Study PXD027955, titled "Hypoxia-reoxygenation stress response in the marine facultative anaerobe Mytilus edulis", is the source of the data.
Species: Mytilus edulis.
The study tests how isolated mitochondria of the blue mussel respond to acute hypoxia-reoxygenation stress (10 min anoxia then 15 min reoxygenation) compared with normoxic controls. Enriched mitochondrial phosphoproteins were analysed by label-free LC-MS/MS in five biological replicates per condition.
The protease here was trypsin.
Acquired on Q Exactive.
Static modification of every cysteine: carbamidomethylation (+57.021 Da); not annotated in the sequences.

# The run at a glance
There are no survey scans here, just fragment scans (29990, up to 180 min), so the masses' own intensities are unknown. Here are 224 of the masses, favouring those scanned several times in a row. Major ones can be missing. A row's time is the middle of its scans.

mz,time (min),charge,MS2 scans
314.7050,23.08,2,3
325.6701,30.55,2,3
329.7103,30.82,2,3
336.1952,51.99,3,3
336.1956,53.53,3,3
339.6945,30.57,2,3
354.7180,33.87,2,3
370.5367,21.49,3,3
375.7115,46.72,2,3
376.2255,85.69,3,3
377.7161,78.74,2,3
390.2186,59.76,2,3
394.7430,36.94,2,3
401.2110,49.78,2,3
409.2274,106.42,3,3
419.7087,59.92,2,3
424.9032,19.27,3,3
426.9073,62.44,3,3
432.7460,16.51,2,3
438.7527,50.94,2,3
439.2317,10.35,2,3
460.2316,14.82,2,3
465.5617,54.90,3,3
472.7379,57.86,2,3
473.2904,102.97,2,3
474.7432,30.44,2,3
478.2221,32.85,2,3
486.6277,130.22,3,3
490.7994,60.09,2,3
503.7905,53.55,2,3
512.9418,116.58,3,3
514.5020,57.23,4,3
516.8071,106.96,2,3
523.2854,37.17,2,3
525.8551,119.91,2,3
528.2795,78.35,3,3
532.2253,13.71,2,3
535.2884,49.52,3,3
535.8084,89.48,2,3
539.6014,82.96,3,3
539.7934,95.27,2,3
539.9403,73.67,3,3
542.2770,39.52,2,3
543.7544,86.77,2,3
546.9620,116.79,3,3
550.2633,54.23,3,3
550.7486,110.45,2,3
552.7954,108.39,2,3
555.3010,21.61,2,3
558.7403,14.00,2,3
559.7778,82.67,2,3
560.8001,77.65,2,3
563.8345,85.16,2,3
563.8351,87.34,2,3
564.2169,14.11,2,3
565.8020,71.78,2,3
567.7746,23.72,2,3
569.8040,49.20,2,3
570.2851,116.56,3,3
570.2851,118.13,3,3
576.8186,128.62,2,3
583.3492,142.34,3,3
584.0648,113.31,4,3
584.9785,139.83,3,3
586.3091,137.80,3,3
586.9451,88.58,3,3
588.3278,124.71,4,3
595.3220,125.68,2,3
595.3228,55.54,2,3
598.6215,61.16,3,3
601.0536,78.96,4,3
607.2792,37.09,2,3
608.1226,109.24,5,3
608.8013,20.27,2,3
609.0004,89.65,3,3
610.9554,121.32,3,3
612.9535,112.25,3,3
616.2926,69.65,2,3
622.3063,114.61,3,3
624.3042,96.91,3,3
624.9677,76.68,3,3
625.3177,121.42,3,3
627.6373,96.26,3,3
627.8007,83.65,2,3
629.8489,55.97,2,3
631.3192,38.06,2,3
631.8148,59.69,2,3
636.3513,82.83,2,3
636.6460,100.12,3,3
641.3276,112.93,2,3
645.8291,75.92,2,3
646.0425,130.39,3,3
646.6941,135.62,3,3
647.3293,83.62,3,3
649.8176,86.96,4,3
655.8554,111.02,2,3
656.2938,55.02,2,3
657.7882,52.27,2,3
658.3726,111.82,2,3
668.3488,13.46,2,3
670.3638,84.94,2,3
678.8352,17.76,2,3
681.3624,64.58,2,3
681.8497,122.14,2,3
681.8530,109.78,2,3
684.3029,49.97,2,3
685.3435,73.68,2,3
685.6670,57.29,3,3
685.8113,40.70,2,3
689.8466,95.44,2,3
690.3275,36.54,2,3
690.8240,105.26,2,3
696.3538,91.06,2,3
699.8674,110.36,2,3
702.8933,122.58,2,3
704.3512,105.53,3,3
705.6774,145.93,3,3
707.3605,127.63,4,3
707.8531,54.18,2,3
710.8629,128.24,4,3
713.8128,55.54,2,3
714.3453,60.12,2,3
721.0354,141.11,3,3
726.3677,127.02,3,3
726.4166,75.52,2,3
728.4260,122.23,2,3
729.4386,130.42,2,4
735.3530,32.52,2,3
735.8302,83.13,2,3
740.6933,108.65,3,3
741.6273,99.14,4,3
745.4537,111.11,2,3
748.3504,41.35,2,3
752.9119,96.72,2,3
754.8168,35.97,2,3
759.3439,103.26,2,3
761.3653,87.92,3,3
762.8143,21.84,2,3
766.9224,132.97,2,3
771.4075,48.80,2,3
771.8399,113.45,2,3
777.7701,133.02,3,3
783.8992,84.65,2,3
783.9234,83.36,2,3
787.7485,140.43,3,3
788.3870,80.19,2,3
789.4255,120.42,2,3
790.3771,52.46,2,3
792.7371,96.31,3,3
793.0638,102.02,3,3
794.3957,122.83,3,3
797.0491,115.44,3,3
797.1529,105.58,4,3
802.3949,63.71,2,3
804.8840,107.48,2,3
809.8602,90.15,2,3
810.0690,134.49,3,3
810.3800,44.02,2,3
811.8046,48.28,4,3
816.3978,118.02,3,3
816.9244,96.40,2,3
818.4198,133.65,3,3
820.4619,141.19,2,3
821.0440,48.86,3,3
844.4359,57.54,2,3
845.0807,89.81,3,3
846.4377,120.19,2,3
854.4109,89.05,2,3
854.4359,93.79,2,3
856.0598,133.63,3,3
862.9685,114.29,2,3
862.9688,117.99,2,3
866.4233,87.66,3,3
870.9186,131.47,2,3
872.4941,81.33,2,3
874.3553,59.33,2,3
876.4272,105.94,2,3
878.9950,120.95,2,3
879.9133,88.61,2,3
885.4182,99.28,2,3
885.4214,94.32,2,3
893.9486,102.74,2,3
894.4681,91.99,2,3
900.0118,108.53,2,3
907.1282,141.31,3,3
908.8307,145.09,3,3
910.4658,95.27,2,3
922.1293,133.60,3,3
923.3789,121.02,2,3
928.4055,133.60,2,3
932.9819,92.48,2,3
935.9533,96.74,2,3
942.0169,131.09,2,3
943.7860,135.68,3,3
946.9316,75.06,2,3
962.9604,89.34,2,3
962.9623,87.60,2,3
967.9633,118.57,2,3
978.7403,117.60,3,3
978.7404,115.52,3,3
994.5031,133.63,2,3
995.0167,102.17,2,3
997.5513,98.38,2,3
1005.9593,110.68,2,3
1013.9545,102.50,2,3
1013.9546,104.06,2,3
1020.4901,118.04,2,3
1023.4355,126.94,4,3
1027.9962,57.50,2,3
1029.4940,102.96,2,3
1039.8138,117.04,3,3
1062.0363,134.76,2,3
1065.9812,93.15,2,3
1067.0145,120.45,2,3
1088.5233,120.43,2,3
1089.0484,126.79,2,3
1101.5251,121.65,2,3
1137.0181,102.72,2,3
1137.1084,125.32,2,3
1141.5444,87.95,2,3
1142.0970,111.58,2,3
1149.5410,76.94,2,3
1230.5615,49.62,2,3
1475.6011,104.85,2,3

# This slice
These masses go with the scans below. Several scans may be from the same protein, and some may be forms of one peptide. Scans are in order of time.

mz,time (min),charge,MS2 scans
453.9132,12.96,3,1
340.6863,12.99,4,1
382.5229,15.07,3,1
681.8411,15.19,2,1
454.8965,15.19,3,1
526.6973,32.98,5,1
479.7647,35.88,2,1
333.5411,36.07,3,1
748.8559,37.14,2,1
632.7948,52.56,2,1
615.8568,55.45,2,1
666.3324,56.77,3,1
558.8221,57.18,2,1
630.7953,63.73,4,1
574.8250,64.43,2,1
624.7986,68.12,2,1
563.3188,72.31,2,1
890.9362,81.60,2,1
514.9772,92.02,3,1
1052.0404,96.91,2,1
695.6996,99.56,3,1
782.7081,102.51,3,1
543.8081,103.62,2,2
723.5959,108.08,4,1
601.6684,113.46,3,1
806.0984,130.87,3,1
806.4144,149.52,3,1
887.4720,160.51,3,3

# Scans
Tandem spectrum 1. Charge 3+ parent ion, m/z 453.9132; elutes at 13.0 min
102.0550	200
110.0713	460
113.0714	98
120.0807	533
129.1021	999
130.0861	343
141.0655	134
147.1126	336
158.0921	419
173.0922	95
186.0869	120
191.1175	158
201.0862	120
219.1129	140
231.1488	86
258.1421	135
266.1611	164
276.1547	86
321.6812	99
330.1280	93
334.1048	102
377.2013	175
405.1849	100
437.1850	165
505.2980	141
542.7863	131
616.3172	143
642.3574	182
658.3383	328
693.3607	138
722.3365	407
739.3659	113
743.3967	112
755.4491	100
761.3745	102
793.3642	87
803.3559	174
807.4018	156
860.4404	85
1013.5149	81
Rank 1: KFAEEIHKTEK (confidence 0.99)
Peak assignments:
102.0550 immonium E
110.0713 immonium H
120.0807 immonium F
129.1021 y1-H2O
130.0861 y1-NH3
147.1126 y1
258.1421 y2-H2O
276.1547 y2
321.6812 y5++
330.1280 int AEE
377.2013 y3
505.2980 y4
542.7863 b9++
616.3172 y10++
642.3574 y5
755.4491 y6
1013.5149 y8

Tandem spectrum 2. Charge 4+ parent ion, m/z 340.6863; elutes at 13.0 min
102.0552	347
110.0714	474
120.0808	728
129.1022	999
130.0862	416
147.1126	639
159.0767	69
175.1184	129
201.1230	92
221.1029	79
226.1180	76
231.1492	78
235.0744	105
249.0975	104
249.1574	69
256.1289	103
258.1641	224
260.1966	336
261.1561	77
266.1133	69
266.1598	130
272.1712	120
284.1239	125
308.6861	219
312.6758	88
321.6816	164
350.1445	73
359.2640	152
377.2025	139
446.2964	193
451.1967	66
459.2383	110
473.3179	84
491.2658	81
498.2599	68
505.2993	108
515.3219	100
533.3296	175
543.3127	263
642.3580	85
The same neutral mass as scan 1, at another charge and at about the same time. Recurring here: scan 1's y1, y3, y4, y5 and y5++.
Rank 1: KFAEEIHKTEK (confidence 0.90)
Peak assignments:
102.0552 immonium E
110.0714 immonium H
120.0808 immonium F
129.1022 y1-H2O
130.0862 y1-NH3
147.1126 y1
266.1598 int HK
312.6758 y5-H2O++
321.6816 y5++
377.2025 y3
498.2599 y8-H2O++
505.2993 y4
642.3580 y5

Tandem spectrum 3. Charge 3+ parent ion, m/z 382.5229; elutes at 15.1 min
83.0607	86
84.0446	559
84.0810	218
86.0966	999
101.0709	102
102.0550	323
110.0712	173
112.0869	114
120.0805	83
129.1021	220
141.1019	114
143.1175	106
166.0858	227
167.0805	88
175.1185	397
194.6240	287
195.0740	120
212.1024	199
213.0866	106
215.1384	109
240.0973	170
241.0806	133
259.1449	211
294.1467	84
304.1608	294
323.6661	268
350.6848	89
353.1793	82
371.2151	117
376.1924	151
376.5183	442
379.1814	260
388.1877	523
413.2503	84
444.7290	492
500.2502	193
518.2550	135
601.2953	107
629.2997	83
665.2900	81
Rank 1: QEIEEEGRR (confidence 0.99)
Peak assignments:
84.0446 immonium E-H2O
86.0966 immonium L/I
101.0709 a1
102.0550 immonium E
112.0869 immonium R-NH3
175.1185 y1
194.6240 y3++
240.0973 b2-H2O
241.0806 b2-NH3
259.1449 y4++
323.6661 y5++
353.1793 b3-H2O
371.2151 y3-NH3
376.5183 precursor-H2O+++
379.1814 y6-H2O++
388.1877 y6++
444.7290 y7++
629.2997 y5-NH3

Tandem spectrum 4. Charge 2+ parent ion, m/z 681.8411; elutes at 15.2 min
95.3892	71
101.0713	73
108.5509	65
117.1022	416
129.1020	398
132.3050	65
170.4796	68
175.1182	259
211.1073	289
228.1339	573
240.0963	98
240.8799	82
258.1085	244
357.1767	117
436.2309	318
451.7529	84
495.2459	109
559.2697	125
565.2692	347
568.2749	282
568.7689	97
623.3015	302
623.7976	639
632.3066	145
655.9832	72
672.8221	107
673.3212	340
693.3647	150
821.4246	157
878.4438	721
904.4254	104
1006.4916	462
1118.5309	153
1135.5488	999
Rank 1: VQEQGQKENFR (confidence 0.99)
Peak assignments:
101.0713 immonium Q
175.1182 y1
211.1073 b2-NH3
228.1339 b2
240.0963 int QE-H2O
258.1085 int QE
357.1767 b3
436.2309 y3
495.2459 y8-NH3++
559.2697 y9-H2O++
565.2692 y4
568.2749 y9++
623.3015 y10-H2O++
623.7976 y10-NH3++
632.3066 y10++
673.3212 precursor-NH3++
693.3647 y5
821.4246 y6
878.4438 y7
1006.4916 y8
1118.5309 y9-NH3
1135.5488 y9

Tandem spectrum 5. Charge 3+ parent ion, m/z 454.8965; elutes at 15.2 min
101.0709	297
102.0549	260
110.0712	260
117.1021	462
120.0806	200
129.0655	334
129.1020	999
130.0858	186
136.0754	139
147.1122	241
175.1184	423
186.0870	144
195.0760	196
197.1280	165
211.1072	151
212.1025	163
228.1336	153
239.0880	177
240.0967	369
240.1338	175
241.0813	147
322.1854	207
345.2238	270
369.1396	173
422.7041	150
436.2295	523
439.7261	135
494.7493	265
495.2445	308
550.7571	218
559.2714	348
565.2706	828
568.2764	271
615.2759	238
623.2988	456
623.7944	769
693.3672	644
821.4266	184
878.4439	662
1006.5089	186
The same neutral mass as scan 4, at another charge and at about the same time. The peaks in common include scan 4's y1, y3, y4, y5, y6, y7, y8 and y9++.
Rank 1: VQEQGQKENFR (confidence 0.99)
Peak assignments:
101.0709 immonium Q
102.0549 immonium E
120.0806 immonium F
175.1184 y1
186.0870 int QG
211.1072 b2-NH3
228.1336 b2
322.1854 y2
436.2295 y3
439.7261 y7++
494.7493 y8-H2O++
495.2445 y8-NH3++
559.2714 y9-H2O++
565.2706 y4
568.2764 y9++
623.2988 y10-H2O++
623.7944 y10-NH3++
693.3672 y5
821.4266 y6
878.4439 y7
1006.5089 y8

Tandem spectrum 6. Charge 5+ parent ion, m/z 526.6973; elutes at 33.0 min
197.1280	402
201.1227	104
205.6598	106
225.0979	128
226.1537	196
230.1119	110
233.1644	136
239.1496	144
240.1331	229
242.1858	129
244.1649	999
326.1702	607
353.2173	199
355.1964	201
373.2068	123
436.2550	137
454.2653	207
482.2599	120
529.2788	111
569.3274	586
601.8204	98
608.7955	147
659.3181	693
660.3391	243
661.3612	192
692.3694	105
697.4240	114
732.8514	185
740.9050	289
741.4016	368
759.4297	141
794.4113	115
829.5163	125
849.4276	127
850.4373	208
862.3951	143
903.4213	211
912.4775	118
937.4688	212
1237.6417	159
Rank 1: LKPVEPTQQKPVETTQQKPVEPK (confidence 0.90)
Peak assignments:
226.1537 y2-H2O
242.1858 b2
244.1649 y2
326.1702 int PVE
355.1964 y3-H2O
373.2068 y3
454.2653 y4-H2O
569.3274 y5
692.3694 y12++
697.4240 y6
740.9050 y13++
741.4016 y13++ isotope

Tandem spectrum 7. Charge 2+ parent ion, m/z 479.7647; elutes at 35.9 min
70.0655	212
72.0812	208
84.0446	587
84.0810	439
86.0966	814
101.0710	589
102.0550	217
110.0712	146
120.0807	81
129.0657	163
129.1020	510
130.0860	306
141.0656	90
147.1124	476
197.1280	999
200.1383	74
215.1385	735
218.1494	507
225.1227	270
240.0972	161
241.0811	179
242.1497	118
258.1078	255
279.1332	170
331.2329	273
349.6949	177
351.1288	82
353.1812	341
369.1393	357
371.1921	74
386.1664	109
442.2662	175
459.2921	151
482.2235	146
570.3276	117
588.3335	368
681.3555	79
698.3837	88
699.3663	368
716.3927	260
Rank 1: ELQEQLAK (confidence 0.99)
Peak assignments:
84.0446 immonium E-H2O
84.0810 immonium K-NH3
86.0966 immonium L/I
101.0710 immonium Q
102.0550 a1
129.1020 y1-H2O
130.0860 y1-NH3
147.1124 y1
200.1383 y2-H2O
215.1385 a2
218.1494 y2
225.1227 b2-H2O
240.0972 int QE-H2O
242.1497 int LQ
258.1078 int QE
331.2329 y3
349.6949 y6-H2O++
353.1812 b3-H2O
371.1921 b3
386.1664 int QEQ
442.2662 y4-NH3
459.2921 y4
482.2235 b4-H2O
570.3276 y5-H2O
588.3335 y5
698.3837 y6-H2O
699.3663 y6-NH3
716.3927 y6

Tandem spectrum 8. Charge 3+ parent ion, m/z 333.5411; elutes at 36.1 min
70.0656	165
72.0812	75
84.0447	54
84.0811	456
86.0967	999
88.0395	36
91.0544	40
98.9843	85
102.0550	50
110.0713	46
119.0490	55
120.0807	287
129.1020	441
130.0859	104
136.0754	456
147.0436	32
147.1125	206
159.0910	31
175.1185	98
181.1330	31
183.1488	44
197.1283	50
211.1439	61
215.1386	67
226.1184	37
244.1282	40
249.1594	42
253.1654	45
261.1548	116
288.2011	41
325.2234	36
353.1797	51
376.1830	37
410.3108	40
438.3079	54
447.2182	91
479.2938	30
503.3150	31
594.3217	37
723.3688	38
Rank 1: KVPLLADNK via the M+1 peak (confidence 0.99)
Peak assignments:
70.0656 immonium P
72.0812 immonium V
84.0811 immonium K-NH3
86.0967 immonium L/I
88.0395 immonium D
129.1020 y1-H2O
130.0859 y1-NH3
147.1125 y1
197.1283 int VP
211.1439 b2-NH3
244.1282 y2-NH3
261.1548 y2
325.2234 b3
376.1830 y3
410.3108 a4
438.3079 b4
447.2182 y4

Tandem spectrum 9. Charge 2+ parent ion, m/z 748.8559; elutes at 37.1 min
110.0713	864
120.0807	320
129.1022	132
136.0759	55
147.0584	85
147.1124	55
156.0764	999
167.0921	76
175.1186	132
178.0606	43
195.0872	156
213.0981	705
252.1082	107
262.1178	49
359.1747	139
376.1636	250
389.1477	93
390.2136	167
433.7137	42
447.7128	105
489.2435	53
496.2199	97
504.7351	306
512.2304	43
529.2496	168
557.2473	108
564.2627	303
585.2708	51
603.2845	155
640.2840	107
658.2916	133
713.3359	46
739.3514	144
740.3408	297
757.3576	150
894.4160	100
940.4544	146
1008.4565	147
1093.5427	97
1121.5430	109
Rank 1: ASFNHTVHNLYGH (confidence 0.99)
Peak assignments:
110.0713 immonium H
120.0807 immonium F
136.0759 immonium Y
156.0764 y1
195.0872 y2-H2O
213.0981 y2
252.1082 int NH
262.1178 int FN
376.1636 y3
447.7128 b8++
489.2435 y4
496.2199 b9-NH3++
504.7351 b9++
529.2496 a5
557.2473 b5
603.2845 y5
640.2840 b6-H2O
658.2916 b6
713.3359 y12++
739.3514 b7-H2O
740.3408 y6
757.3576 b7
894.4160 b8
940.4544 y8
1008.4565 b9
1093.5427 a10
1121.5430 b10

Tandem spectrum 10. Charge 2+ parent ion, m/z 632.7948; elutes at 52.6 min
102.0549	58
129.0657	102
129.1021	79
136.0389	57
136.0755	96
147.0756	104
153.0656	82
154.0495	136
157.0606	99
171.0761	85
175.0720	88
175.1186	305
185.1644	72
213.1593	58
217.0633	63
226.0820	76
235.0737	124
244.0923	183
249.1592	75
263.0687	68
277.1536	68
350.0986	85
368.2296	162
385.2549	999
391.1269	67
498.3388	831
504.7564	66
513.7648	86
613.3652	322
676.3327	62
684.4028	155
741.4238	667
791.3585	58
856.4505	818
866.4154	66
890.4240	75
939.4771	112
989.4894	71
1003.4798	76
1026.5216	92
Rank 1: SSSM[Oxidation]DGADIPLR (confidence 0.99)
Peak assignments:
129.0657 int GA
147.0756 a2
157.0606 b2-H2O
175.0720 b2
175.1186 y1
217.0633 int SM[Oxidation]-H2O
235.0737 int SM[Oxidation]
244.0923 b3-H2O
263.0687 int M[Oxidation]D
350.0986 int SM[Oxidation]D
368.2296 y3-NH3
385.2549 y3
391.1269 b4-H2O
498.3388 y4
613.3652 y5
684.4028 y6
741.4238 y7
856.4505 y8
1003.4798 y9
1026.5216 y10-CH4SO

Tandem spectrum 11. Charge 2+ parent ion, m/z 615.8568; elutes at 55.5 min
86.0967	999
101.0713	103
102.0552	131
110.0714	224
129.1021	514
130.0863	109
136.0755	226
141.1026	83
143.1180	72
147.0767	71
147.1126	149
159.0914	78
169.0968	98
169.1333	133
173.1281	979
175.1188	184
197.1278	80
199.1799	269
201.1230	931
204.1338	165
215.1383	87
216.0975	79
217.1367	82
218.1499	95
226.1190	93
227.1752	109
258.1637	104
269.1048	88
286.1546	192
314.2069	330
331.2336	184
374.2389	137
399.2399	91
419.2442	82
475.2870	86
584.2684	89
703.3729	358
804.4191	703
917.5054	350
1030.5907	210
Rank 1: TVIITGGNTGIGK (confidence 0.99)
Peak assignments:
86.0967 immonium L/I
129.1021 y1-H2O
130.0863 y1-NH3
147.1126 y1
173.1281 a2
197.1278 int IT-H2O
199.1799 int II-CO
201.1230 b2
204.1338 y2
215.1383 int IT
216.0975 int NT
227.1752 int II
314.2069 b3
374.2389 y4
475.2870 y5
703.3729 y8
804.4191 y9
917.5054 y10
1030.5907 y11

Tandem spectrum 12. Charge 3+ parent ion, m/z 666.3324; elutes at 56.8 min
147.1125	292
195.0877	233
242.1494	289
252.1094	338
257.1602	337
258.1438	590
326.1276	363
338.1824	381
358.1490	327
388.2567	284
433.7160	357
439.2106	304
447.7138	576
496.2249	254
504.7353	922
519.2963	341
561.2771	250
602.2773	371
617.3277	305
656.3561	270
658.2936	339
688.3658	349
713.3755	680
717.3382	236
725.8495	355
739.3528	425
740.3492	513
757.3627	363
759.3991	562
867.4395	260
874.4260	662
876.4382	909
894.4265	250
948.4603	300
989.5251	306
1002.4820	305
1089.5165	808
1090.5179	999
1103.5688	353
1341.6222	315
Relative to scan 9, this peptide measures about 500.28 Da heavier. Recurring here: scan 9's b6, b7, b8, b8++ and b9++. Shifted by that mass: scan 9's y1 to 656.3561 (y5 here), y2 to 713.3755 (y6 here), y3 to 876.4382 (y7 here), y4 to 989.5251 (y8 here), y5 to 1103.5688 (y9 here).
Rank 1: ASFNHTVHNLYGHMLQK (confidence 0.99)
Peak assignments:
147.1125 y1
195.0877 int GH
252.1094 int NH
257.1602 y2-H2O
258.1438 y2-NH3
326.1276 int GHM
338.1824 int HTV
358.1490 int YGH
388.2567 y3
439.2106 int GHML
447.7138 b8++
496.2249 b9-NH3++
504.7353 b9++
519.2963 y4
561.2771 b10++
656.3561 y5
658.2936 b6
713.3755 y6
739.3528 b7-H2O
757.3627 b7
876.4382 y7
894.4265 b8
989.5251 y8
1103.5688 y9
1341.6222 b12
Probable second peptide in the scan: AAVSQDAAAELER (2+, m/z 665.83): b3 242.1494, y5 617.3277, y6 688.3658, y7 759.3991, y8 874.4260, y9 1002.4820, y10 1089.5165

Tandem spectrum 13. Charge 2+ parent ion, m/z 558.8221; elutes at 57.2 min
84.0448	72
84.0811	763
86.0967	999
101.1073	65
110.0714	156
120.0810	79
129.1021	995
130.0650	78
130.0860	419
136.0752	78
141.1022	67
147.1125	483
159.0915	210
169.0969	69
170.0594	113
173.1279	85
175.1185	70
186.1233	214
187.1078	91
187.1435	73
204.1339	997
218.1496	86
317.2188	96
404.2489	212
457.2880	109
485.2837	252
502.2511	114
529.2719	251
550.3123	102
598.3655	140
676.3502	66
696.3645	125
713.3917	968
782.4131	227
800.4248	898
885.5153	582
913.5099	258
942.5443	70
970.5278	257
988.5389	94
Rank 1: RTNILDSIGK (confidence 0.99)
Peak assignments:
84.0811 immonium K-NH3
86.0967 immonium L/I
101.1073 immonium K
129.1021 y1-H2O
130.0860 y1-NH3
147.1125 y1
186.1233 y2-H2O
187.1078 y2-NH3
204.1339 y2
317.2188 y3
404.2489 y4
457.2880 a4
485.2837 b4
502.2511 y5-NH3
550.3123 precursor-NH3++
598.3655 b5
696.3645 b6-NH3
713.3917 b6
782.4131 b7-H2O
800.4248 b7
885.5153 a8
913.5099 b8
970.5278 b9

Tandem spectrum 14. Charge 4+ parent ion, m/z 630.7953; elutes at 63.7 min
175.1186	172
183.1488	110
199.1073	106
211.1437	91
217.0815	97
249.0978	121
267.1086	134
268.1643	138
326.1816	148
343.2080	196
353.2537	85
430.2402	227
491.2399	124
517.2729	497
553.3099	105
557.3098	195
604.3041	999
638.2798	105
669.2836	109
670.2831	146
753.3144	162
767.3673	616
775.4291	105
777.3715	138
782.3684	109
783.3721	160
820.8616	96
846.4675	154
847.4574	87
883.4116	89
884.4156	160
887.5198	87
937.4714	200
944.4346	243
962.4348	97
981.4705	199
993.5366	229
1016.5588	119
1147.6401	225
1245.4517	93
Rank 1: KRS[Phospho]MSMEEADKPLGIYSSSPAR (confidence 0.40); alternatively KRSMS[Phospho]MEEADKPLGIYSSSPAR (confidence 0.40)
Too few site-determining ions to place the modification firmly.
Peak assignments for the first candidate:
175.1186 y1
183.1488 int PL-CO
211.1437 int PL
268.1643 int PLG
326.1816 y3-NH3
343.2080 y3
430.2402 y4
517.2729 y5
604.3041 y6
767.3673 y7
820.8616 b14++
937.4714 y9
1245.4517 b10

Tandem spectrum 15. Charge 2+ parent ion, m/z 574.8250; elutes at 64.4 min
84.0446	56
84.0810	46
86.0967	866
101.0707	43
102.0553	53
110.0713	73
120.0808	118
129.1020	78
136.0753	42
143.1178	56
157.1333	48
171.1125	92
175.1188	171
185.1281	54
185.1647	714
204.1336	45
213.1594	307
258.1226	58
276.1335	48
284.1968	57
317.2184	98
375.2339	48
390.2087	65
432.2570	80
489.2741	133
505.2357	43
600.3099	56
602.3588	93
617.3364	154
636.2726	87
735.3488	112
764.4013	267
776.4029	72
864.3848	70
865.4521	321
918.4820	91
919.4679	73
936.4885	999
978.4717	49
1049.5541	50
Rank 1: VIATFQNSLR (confidence 0.99)
Peak assignments:
84.0446 immonium Q-NH3
86.0967 immonium L/I
101.0707 immonium Q
120.0808 immonium F
157.1333 int IA-CO
175.1188 y1
185.1281 int IA
185.1647 a2
213.1594 b2
276.1335 int FQ
284.1968 b3
375.2339 y3
489.2741 y4
600.3099 y5-NH3
617.3364 y5
764.4013 y6
865.4521 y7
918.4820 y8-H2O
919.4679 y8-NH3
936.4885 y8
Probable second peptide in the scan: VALEVMDSQR (2+, m/z 574.29): b2 171.1125, y3 390.2087, y4 505.2357, y5 636.2726, y6 735.3488, y7 864.3848

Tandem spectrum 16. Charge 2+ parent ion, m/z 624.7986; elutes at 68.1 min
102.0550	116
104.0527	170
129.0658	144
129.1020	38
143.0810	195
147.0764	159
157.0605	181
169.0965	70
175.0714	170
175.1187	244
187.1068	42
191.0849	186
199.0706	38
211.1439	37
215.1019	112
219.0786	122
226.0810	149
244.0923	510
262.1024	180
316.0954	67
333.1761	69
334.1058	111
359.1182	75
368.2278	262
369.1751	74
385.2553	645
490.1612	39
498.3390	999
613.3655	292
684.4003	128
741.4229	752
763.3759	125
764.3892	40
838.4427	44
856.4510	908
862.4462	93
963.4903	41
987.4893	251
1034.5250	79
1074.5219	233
Against scan 10, this peptide measures about 15.99 Da lighter. Shared peaks include scan 10's b2, y1, y3, y4, y5, y6, y7 and y8. Moved by the same mass: that scan's y9 to 987.4893.
Rank 1: SSSMDGADIPLR (confidence 0.99)
Peak assignments:
104.0527 immonium M
129.0658 int GA
147.0764 a2
157.0605 b2-H2O
175.0714 b2
175.1187 y1
191.0849 int SM-CO
211.1439 int IP
219.0786 int SM
244.0923 b3-H2O
262.1024 b3
316.0954 int SMD-H2O
334.1058 int SMD
359.1182 int DGAD
368.2278 y3-NH3
385.2553 y3
490.1612 b5-H2O
498.3390 y4
613.3655 y5
684.4003 y6
741.4229 y7
838.4427 y8-H2O
856.4510 y8
987.4893 y9
1074.5219 y10

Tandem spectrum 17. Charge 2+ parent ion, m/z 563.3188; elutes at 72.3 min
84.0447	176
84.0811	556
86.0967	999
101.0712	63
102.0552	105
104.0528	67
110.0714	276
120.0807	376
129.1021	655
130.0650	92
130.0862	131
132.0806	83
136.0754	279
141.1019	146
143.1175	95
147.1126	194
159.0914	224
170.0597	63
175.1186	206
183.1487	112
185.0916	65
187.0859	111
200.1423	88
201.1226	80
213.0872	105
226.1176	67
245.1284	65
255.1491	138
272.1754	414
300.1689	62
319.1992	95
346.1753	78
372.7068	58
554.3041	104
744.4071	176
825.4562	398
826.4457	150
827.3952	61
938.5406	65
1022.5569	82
Rank 1: WISAIELHR via the M+1 peak (confidence 0.65)
Peak assignments:
84.0447 immonium E-H2O
86.0967 immonium L/I
102.0552 immonium E
110.0714 immonium H
159.0914 immonium W
175.1186 y1
272.1754 a2
300.1689 b2
554.3041 y4
825.4562 y7
938.5406 y8

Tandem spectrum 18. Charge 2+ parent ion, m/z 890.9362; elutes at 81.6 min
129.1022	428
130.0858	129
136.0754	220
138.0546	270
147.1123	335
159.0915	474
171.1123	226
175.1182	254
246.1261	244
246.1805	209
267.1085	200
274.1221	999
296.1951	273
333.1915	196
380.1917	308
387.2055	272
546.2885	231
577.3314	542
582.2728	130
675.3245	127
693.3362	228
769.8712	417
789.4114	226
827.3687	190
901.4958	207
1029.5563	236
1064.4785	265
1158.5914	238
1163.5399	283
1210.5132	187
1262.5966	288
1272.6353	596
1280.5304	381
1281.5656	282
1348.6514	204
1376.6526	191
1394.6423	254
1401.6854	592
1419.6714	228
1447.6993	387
Rank 1: LEHENEQLIEEIER (confidence 0.99)
Peak assignments:
175.1182 y1
380.1917 b3
546.2885 y4
675.3245 y5
769.8712 y12++
901.4958 y7
1029.5563 y8
1158.5914 y9
1272.6353 y10
1401.6854 y11

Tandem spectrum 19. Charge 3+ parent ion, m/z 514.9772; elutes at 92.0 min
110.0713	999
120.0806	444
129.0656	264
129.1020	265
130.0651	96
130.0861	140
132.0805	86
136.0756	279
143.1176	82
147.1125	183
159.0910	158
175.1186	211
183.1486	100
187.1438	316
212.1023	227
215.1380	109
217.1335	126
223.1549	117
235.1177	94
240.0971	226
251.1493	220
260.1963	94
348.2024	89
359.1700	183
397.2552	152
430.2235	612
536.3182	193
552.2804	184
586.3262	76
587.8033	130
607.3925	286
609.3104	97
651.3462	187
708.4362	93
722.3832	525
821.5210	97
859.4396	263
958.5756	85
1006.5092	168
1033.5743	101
Rank 1: IPNFLHLTPIHIK (confidence 0.99)
Peak assignments:
110.0713 immonium H
120.0806 immonium F
129.1020 y1-H2O
130.0861 y1-NH3
147.1125 y1
183.1486 a2
260.1963 y2
348.2024 int PIH
359.1700 int PNF
397.2552 y3
607.3925 y5
609.3104 int PNFLH
708.4362 y6
821.5210 y7
958.5756 y8
1033.5743 b9
Probable second peptide in the scan: EQIAPFHADFTIR (3+, m/z 515.60): y1 175.1186, y4 536.3182, y5 651.3462, y6 722.3832, y7 859.4396, y8 1006.5092

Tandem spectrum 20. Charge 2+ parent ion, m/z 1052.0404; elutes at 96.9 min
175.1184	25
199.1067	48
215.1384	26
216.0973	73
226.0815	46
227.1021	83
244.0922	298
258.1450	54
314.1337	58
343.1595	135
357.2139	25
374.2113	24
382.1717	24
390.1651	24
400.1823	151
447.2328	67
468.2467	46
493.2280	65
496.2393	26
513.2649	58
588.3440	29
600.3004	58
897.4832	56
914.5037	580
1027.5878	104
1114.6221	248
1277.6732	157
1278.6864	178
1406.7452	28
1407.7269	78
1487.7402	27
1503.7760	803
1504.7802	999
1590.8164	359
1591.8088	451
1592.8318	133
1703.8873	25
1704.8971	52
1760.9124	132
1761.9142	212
Rank 1: NEVGLSPEYSLPTQTLQAR (confidence 0.99)
Peak assignments:
175.1184 y1
199.1067 int PT
215.1384 int TL
216.0973 a2
226.0815 b2-H2O
227.1021 int PE
244.0922 b2
258.1450 int GLS
314.1337 int SPE
343.1595 b3
357.2139 int VGLS
374.2113 y3
382.1717 b4-H2O
390.1651 int PEY
400.1823 b4
493.2280 int EYSL
496.2393 b5-NH3
513.2649 b5
588.3440 y5
600.3004 b6
897.4832 y8-NH3
914.5037 y8
1027.5878 y9
1114.6221 y10
1277.6732 y11
1278.6864 y11 isotope
1503.7760 y13
1504.7802 y13 isotope
1590.8164 y14
1591.8088 y14 isotope
1703.8873 y15
1760.9124 y16
1761.9142 y16 isotope

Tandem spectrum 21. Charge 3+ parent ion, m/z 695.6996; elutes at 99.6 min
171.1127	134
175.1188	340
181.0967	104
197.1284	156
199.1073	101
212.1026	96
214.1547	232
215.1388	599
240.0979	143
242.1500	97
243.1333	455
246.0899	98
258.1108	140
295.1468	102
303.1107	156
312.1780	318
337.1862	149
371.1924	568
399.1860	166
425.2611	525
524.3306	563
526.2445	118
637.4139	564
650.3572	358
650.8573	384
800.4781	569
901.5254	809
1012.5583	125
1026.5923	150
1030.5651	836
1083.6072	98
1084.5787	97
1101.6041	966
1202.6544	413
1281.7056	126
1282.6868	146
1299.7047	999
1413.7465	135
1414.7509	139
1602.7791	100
Rank 1: LEQIGMNPTAETYLVLHR (confidence 0.99)
Peak assignments:
171.1127 int IG
175.1188 y1
181.0967 int PT-H2O
199.1073 int PT
212.1026 int NP
214.1547 int QI-CO
215.1388 a2
240.0979 int EQ-H2O
242.1500 int QI
243.1333 b2
246.0899 int MN
258.1108 int EQ
303.1107 int GMN
312.1780 y2
371.1924 b3
399.1860 int PTAE
425.2611 y3
524.3306 y4
637.4139 y5
650.3572 y11++
650.8573 y11++ isotope
800.4781 y6
901.5254 y7
1012.5583 y8-H2O
1030.5651 y8
1084.5787 y9-NH3
1101.6041 y9
1202.6544 y10
1281.7056 y11-H2O
1282.6868 y11-NH3
1299.7047 y11
1413.7465 y12
1414.7509 y12 isotope

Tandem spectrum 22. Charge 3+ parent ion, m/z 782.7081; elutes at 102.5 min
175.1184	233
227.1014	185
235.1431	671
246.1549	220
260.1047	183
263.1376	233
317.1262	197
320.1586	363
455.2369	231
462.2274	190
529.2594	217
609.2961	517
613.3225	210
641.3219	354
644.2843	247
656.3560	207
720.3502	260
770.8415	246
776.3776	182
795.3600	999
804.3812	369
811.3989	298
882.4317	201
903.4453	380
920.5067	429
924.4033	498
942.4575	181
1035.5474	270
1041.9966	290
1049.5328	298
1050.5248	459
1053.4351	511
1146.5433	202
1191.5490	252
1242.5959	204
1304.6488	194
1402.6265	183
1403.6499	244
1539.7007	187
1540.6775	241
Rank 1: VYGVCLIHCTGTTAGFMESLK via the M+2 peak (confidence 0.90)
Peak assignments:
235.1431 a2
263.1376 b2
317.1262 int GVC
320.1586 b3
811.3989 y7
882.4317 y8
1242.5959 y12
1402.6265 y13

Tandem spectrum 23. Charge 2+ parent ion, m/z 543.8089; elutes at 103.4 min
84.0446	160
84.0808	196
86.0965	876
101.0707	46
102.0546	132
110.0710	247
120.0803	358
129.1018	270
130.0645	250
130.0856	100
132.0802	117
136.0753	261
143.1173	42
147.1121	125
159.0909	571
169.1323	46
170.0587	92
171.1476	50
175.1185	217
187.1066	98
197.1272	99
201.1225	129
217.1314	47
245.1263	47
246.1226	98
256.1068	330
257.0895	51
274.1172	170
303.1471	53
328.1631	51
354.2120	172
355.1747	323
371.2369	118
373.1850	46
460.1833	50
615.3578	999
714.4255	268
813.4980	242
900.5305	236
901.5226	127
Rank 1: WSVVPFPVR (confidence 0.99)
Peak assignments:
120.0803 immonium F
159.0909 immonium W
169.1323 int VP-CO
175.1185 y1
187.1066 int SV
197.1272 int VP
217.1314 int PF-CO
245.1263 int PF
246.1226 a2
256.1068 b2-H2O
274.1172 b2
354.2120 y3-NH3
355.1747 b3-H2O
371.2369 y3
373.1850 b3
615.3578 y5
714.4255 y6
813.4980 y7
900.5305 y8

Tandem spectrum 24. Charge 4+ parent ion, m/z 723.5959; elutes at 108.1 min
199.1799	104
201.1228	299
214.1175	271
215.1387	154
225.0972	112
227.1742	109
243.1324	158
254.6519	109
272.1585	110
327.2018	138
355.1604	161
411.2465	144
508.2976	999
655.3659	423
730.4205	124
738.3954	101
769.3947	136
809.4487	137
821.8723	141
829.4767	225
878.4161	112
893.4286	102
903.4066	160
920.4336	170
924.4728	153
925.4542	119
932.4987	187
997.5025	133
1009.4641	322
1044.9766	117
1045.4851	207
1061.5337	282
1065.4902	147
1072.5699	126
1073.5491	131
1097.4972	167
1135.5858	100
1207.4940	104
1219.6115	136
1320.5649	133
Rank 1: NVLFSHLDDNERSDIFDAM[Oxidation]FPVHR via the M+1 peak (confidence 0.90)
Peak assignments:
214.1175 b2
254.6519 y4++
327.2018 b3
411.2465 y3
508.2976 y4
655.3659 y5
821.8723 b14++
878.4161 b15++
1009.4641 b17++
1044.9766 b18++
1045.4851 b18++ isotope

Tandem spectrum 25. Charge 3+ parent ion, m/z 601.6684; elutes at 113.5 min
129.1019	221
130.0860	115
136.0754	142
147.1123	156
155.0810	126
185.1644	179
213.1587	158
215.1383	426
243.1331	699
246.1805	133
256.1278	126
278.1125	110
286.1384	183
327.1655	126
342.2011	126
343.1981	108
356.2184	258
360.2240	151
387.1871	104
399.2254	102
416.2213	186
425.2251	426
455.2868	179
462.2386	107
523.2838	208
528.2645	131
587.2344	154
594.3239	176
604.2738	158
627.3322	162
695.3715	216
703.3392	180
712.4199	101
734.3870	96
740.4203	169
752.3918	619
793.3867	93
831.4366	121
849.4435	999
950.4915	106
Rank 1: IEIVLDGLTPGTAYNVK (confidence 0.99)
Peak assignments:
129.1019 y1-H2O
130.0860 y1-NH3
136.0754 immonium Y
147.1123 y1
155.0810 int PG
185.1644 int IV-CO
213.1587 int IV
215.1383 a2
243.1331 b2
246.1805 y2
256.1278 int TPG
278.1125 int YN
286.1384 int LDG
327.1655 int PGTA
342.2011 int EIV
343.1981 y3-NH3
356.2184 b3
360.2240 y3
387.1871 int DGLT
399.2254 int LDGL
416.2213 y8-H2O++
425.2251 y8++
455.2868 b4
523.2838 y4
594.3239 y5
604.2738 int PGTAYN
695.3715 y6
712.4199 a7
734.3870 y7-H2O
740.4203 b7
752.3918 y7
831.4366 y8-H2O
849.4435 y8
950.4915 y9

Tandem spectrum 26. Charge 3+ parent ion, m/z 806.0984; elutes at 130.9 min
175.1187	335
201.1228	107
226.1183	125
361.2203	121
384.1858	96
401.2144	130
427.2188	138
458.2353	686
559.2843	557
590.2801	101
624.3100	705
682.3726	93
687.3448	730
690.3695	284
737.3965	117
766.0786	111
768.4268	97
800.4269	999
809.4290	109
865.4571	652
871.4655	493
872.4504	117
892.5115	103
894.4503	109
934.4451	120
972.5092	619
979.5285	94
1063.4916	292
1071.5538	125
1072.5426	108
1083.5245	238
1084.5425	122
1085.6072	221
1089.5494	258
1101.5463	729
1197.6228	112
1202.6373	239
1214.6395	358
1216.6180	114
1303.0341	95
Rank 1: VNKPTLDYASILETALQTGPER (confidence 0.99)
Peak assignments:
175.1187 y1
201.1228 int SI
384.1858 y3-NH3
401.2144 y3
427.2188 int PTLD
458.2353 y4
559.2843 y5
590.2801 int PTLDY
687.3448 y6
768.4268 b7
800.4269 y7
871.4655 y8
972.5092 y9
1071.5538 b10-H2O
1072.5426 b10-NH3
1084.5425 y10-NH3
1089.5494 b10
1101.5463 y10
1197.6228 y11-NH3
1202.6373 b11
1214.6395 y11

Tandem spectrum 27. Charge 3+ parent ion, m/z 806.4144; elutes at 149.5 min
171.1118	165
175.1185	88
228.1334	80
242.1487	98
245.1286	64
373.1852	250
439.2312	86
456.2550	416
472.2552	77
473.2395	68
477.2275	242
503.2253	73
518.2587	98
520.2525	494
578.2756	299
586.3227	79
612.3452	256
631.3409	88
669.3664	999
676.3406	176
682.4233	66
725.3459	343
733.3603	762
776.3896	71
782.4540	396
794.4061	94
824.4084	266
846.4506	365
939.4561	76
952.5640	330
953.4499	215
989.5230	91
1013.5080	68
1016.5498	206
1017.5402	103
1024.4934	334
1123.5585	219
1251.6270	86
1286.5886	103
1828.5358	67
Rank 1: LGEAFLYFCQGLGLIGGVPM[Oxidation]TR via the M+2 peak (confidence 0.95)
Peak assignments:
171.1118 b2
175.1185 y1
228.1334 int GLG
456.2550 y4-CH4SO
503.2253 y4-NH3
518.2587 b5
520.2525 y4
612.3452 y6-CH4SO
631.3409 b6
669.3664 y7-CH4SO
676.3406 y6
733.3603 y7
776.3896 b7-H2O
782.4540 y8-CH4SO
794.4061 b7
846.4506 y8
1016.5498 y10
1286.5886 b11

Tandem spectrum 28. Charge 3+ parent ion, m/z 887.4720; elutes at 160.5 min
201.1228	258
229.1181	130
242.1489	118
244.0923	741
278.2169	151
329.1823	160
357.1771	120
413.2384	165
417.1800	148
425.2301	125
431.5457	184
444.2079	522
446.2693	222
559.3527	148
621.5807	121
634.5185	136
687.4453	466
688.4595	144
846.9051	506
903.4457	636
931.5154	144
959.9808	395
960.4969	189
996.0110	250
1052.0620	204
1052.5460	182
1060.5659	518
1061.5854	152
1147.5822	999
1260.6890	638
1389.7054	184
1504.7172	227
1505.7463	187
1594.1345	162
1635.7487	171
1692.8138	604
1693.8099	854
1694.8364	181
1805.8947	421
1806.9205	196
Rank 1: unknown

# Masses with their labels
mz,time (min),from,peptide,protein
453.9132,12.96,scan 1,KFAEEIHKTEK,RDH12 (A0A8S3RUL3)
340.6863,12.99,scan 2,KFAEEIHKTEK,RDH12 (A0A8S3RUL3)
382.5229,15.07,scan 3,QEIEEEGRR,UBX domain-containing protein (A0A8S3PSL5)
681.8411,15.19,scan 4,VQEQGQKENFR,MRPS35 (A0A8S3UMS9)
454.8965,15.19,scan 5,VQEQGQKENFR,MRPS35 (A0A8S3UMS9)
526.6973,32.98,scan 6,LKPVEPTQQKPVETTQQKPVEPK,NCAM (A0A8S3V2J9)
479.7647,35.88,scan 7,ELQEQLAK,UBX domain-containing protein (A0A8S3PSL5)
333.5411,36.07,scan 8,KVPLLADNK via the M+1 peak,NCAM (A0A8S3V2J9)
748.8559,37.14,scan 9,ASFNHTVHNLYGH,NDRG1 (A0A8S3R4N5)
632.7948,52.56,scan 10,SSSM[Oxidation]DGADIPLR,NDRG1 (A0A8S3R4N5)
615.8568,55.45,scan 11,TVIITGGNTGIGK,RDH12 (A0A8S3RUL3)
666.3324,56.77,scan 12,ASFNHTVHNLYGHMLQK,NDRG1 (A0A8S3R4N5)
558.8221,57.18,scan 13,RTNILDSIGK,NDRG1 (A0A8S3R4N5)
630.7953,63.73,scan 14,KRS[Phospho]MSMEEADKPLGIYSSSPAR (only a guess),"NDRG1 (A0A8S3R4N5), if the peptide is right"
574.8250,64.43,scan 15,VIATFQNSLR,NDRG1 (A0A8S3R4N5)
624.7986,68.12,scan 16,SSSMDGADIPLR,NDRG1 (A0A8S3R4N5)
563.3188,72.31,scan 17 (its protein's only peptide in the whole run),WISAIELHR via the M+1 peak (uncertain),"COL4A3BP (A0A8S3UES1), if the peptide is right (rests on one peptide)"
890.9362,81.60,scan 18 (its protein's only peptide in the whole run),LEHENEQLIEEIER,carbonic anhydrase (A0A8S3UJ55) (rests on one peptide)
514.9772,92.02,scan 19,IPNFLHLTPIHIK,MRPS35 (A0A8S3UMS9)
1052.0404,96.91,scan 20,NEVGLSPEYSLPTQTLQAR,NCAM (A0A8S3V2J9)
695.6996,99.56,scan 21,LEQIGMNPTAETYLVLHR,NDRG1 (A0A8S3R4N5)
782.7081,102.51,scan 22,VYGVCLIHCTGTTAGFMESLK via the M+2 peak,NDRG1 (A0A8S3R4N5)
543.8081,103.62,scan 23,WSVVPFPVR,MRPS35 (A0A8S3UMS9)
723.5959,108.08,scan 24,NVLFSHLDDNERSDIFDAM[Oxidation]FPVHR via the M+1 peak,PRKAR (A0A8S3SAD6)
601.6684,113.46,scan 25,IEIVLDGLTPGTAYNVK,NCAM (A0A8S3V2J9)
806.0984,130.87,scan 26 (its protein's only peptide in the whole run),VNKPTLDYASILETALQTGPER,SLC36A (A0A8S3RMH0) (rests on one peptide)
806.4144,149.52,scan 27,LGEAFLYFCQGLGLIGGVPM[Oxidation]TR via the M+2 peak,NDRG1 (A0A8S3R4N5)
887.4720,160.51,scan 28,unlabelled,-

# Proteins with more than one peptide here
- Scans 1, 2 and 11: 2 peptides of RDH12 (MEDL_23980, A0A8S3RUL3). These scans cover residues 60-72 and 126-136 of its 156 residues.
- Scans 3 and 7: 2 peptides of UBX domain-containing protein (MEDL_2534, A0A8S3PSL5). These scans cover residues 187-195 and 222-229 of its 273 residues.
- Scans 4, 5, 19 and 23: 3 peptides of MRPS35 (MEDL_56066, A0A8S3UMS9). These scans cover residues 31-41, 90-98 and 124-136 of its 310 residues.
- Scans 6, 8, 20 and 25: 4 peptides of NCAM (MEDL_59766, A0A8S3V2J9). These scans cover residues 103-119, 124-142, 523-545 and 607-615 of its 681 residues.
- Scans 9, 10, 12, 13, 15, 16, 21, 22 and 27: 8 peptides of NDRG1 (MEDL_17547, A0A8S3R4N5). These scans cover residues 134-154, 162-179, 195-204, 222-231, 244-260, 285-306 and 310-321 of its 366 residues. Scan 14 may belong here too.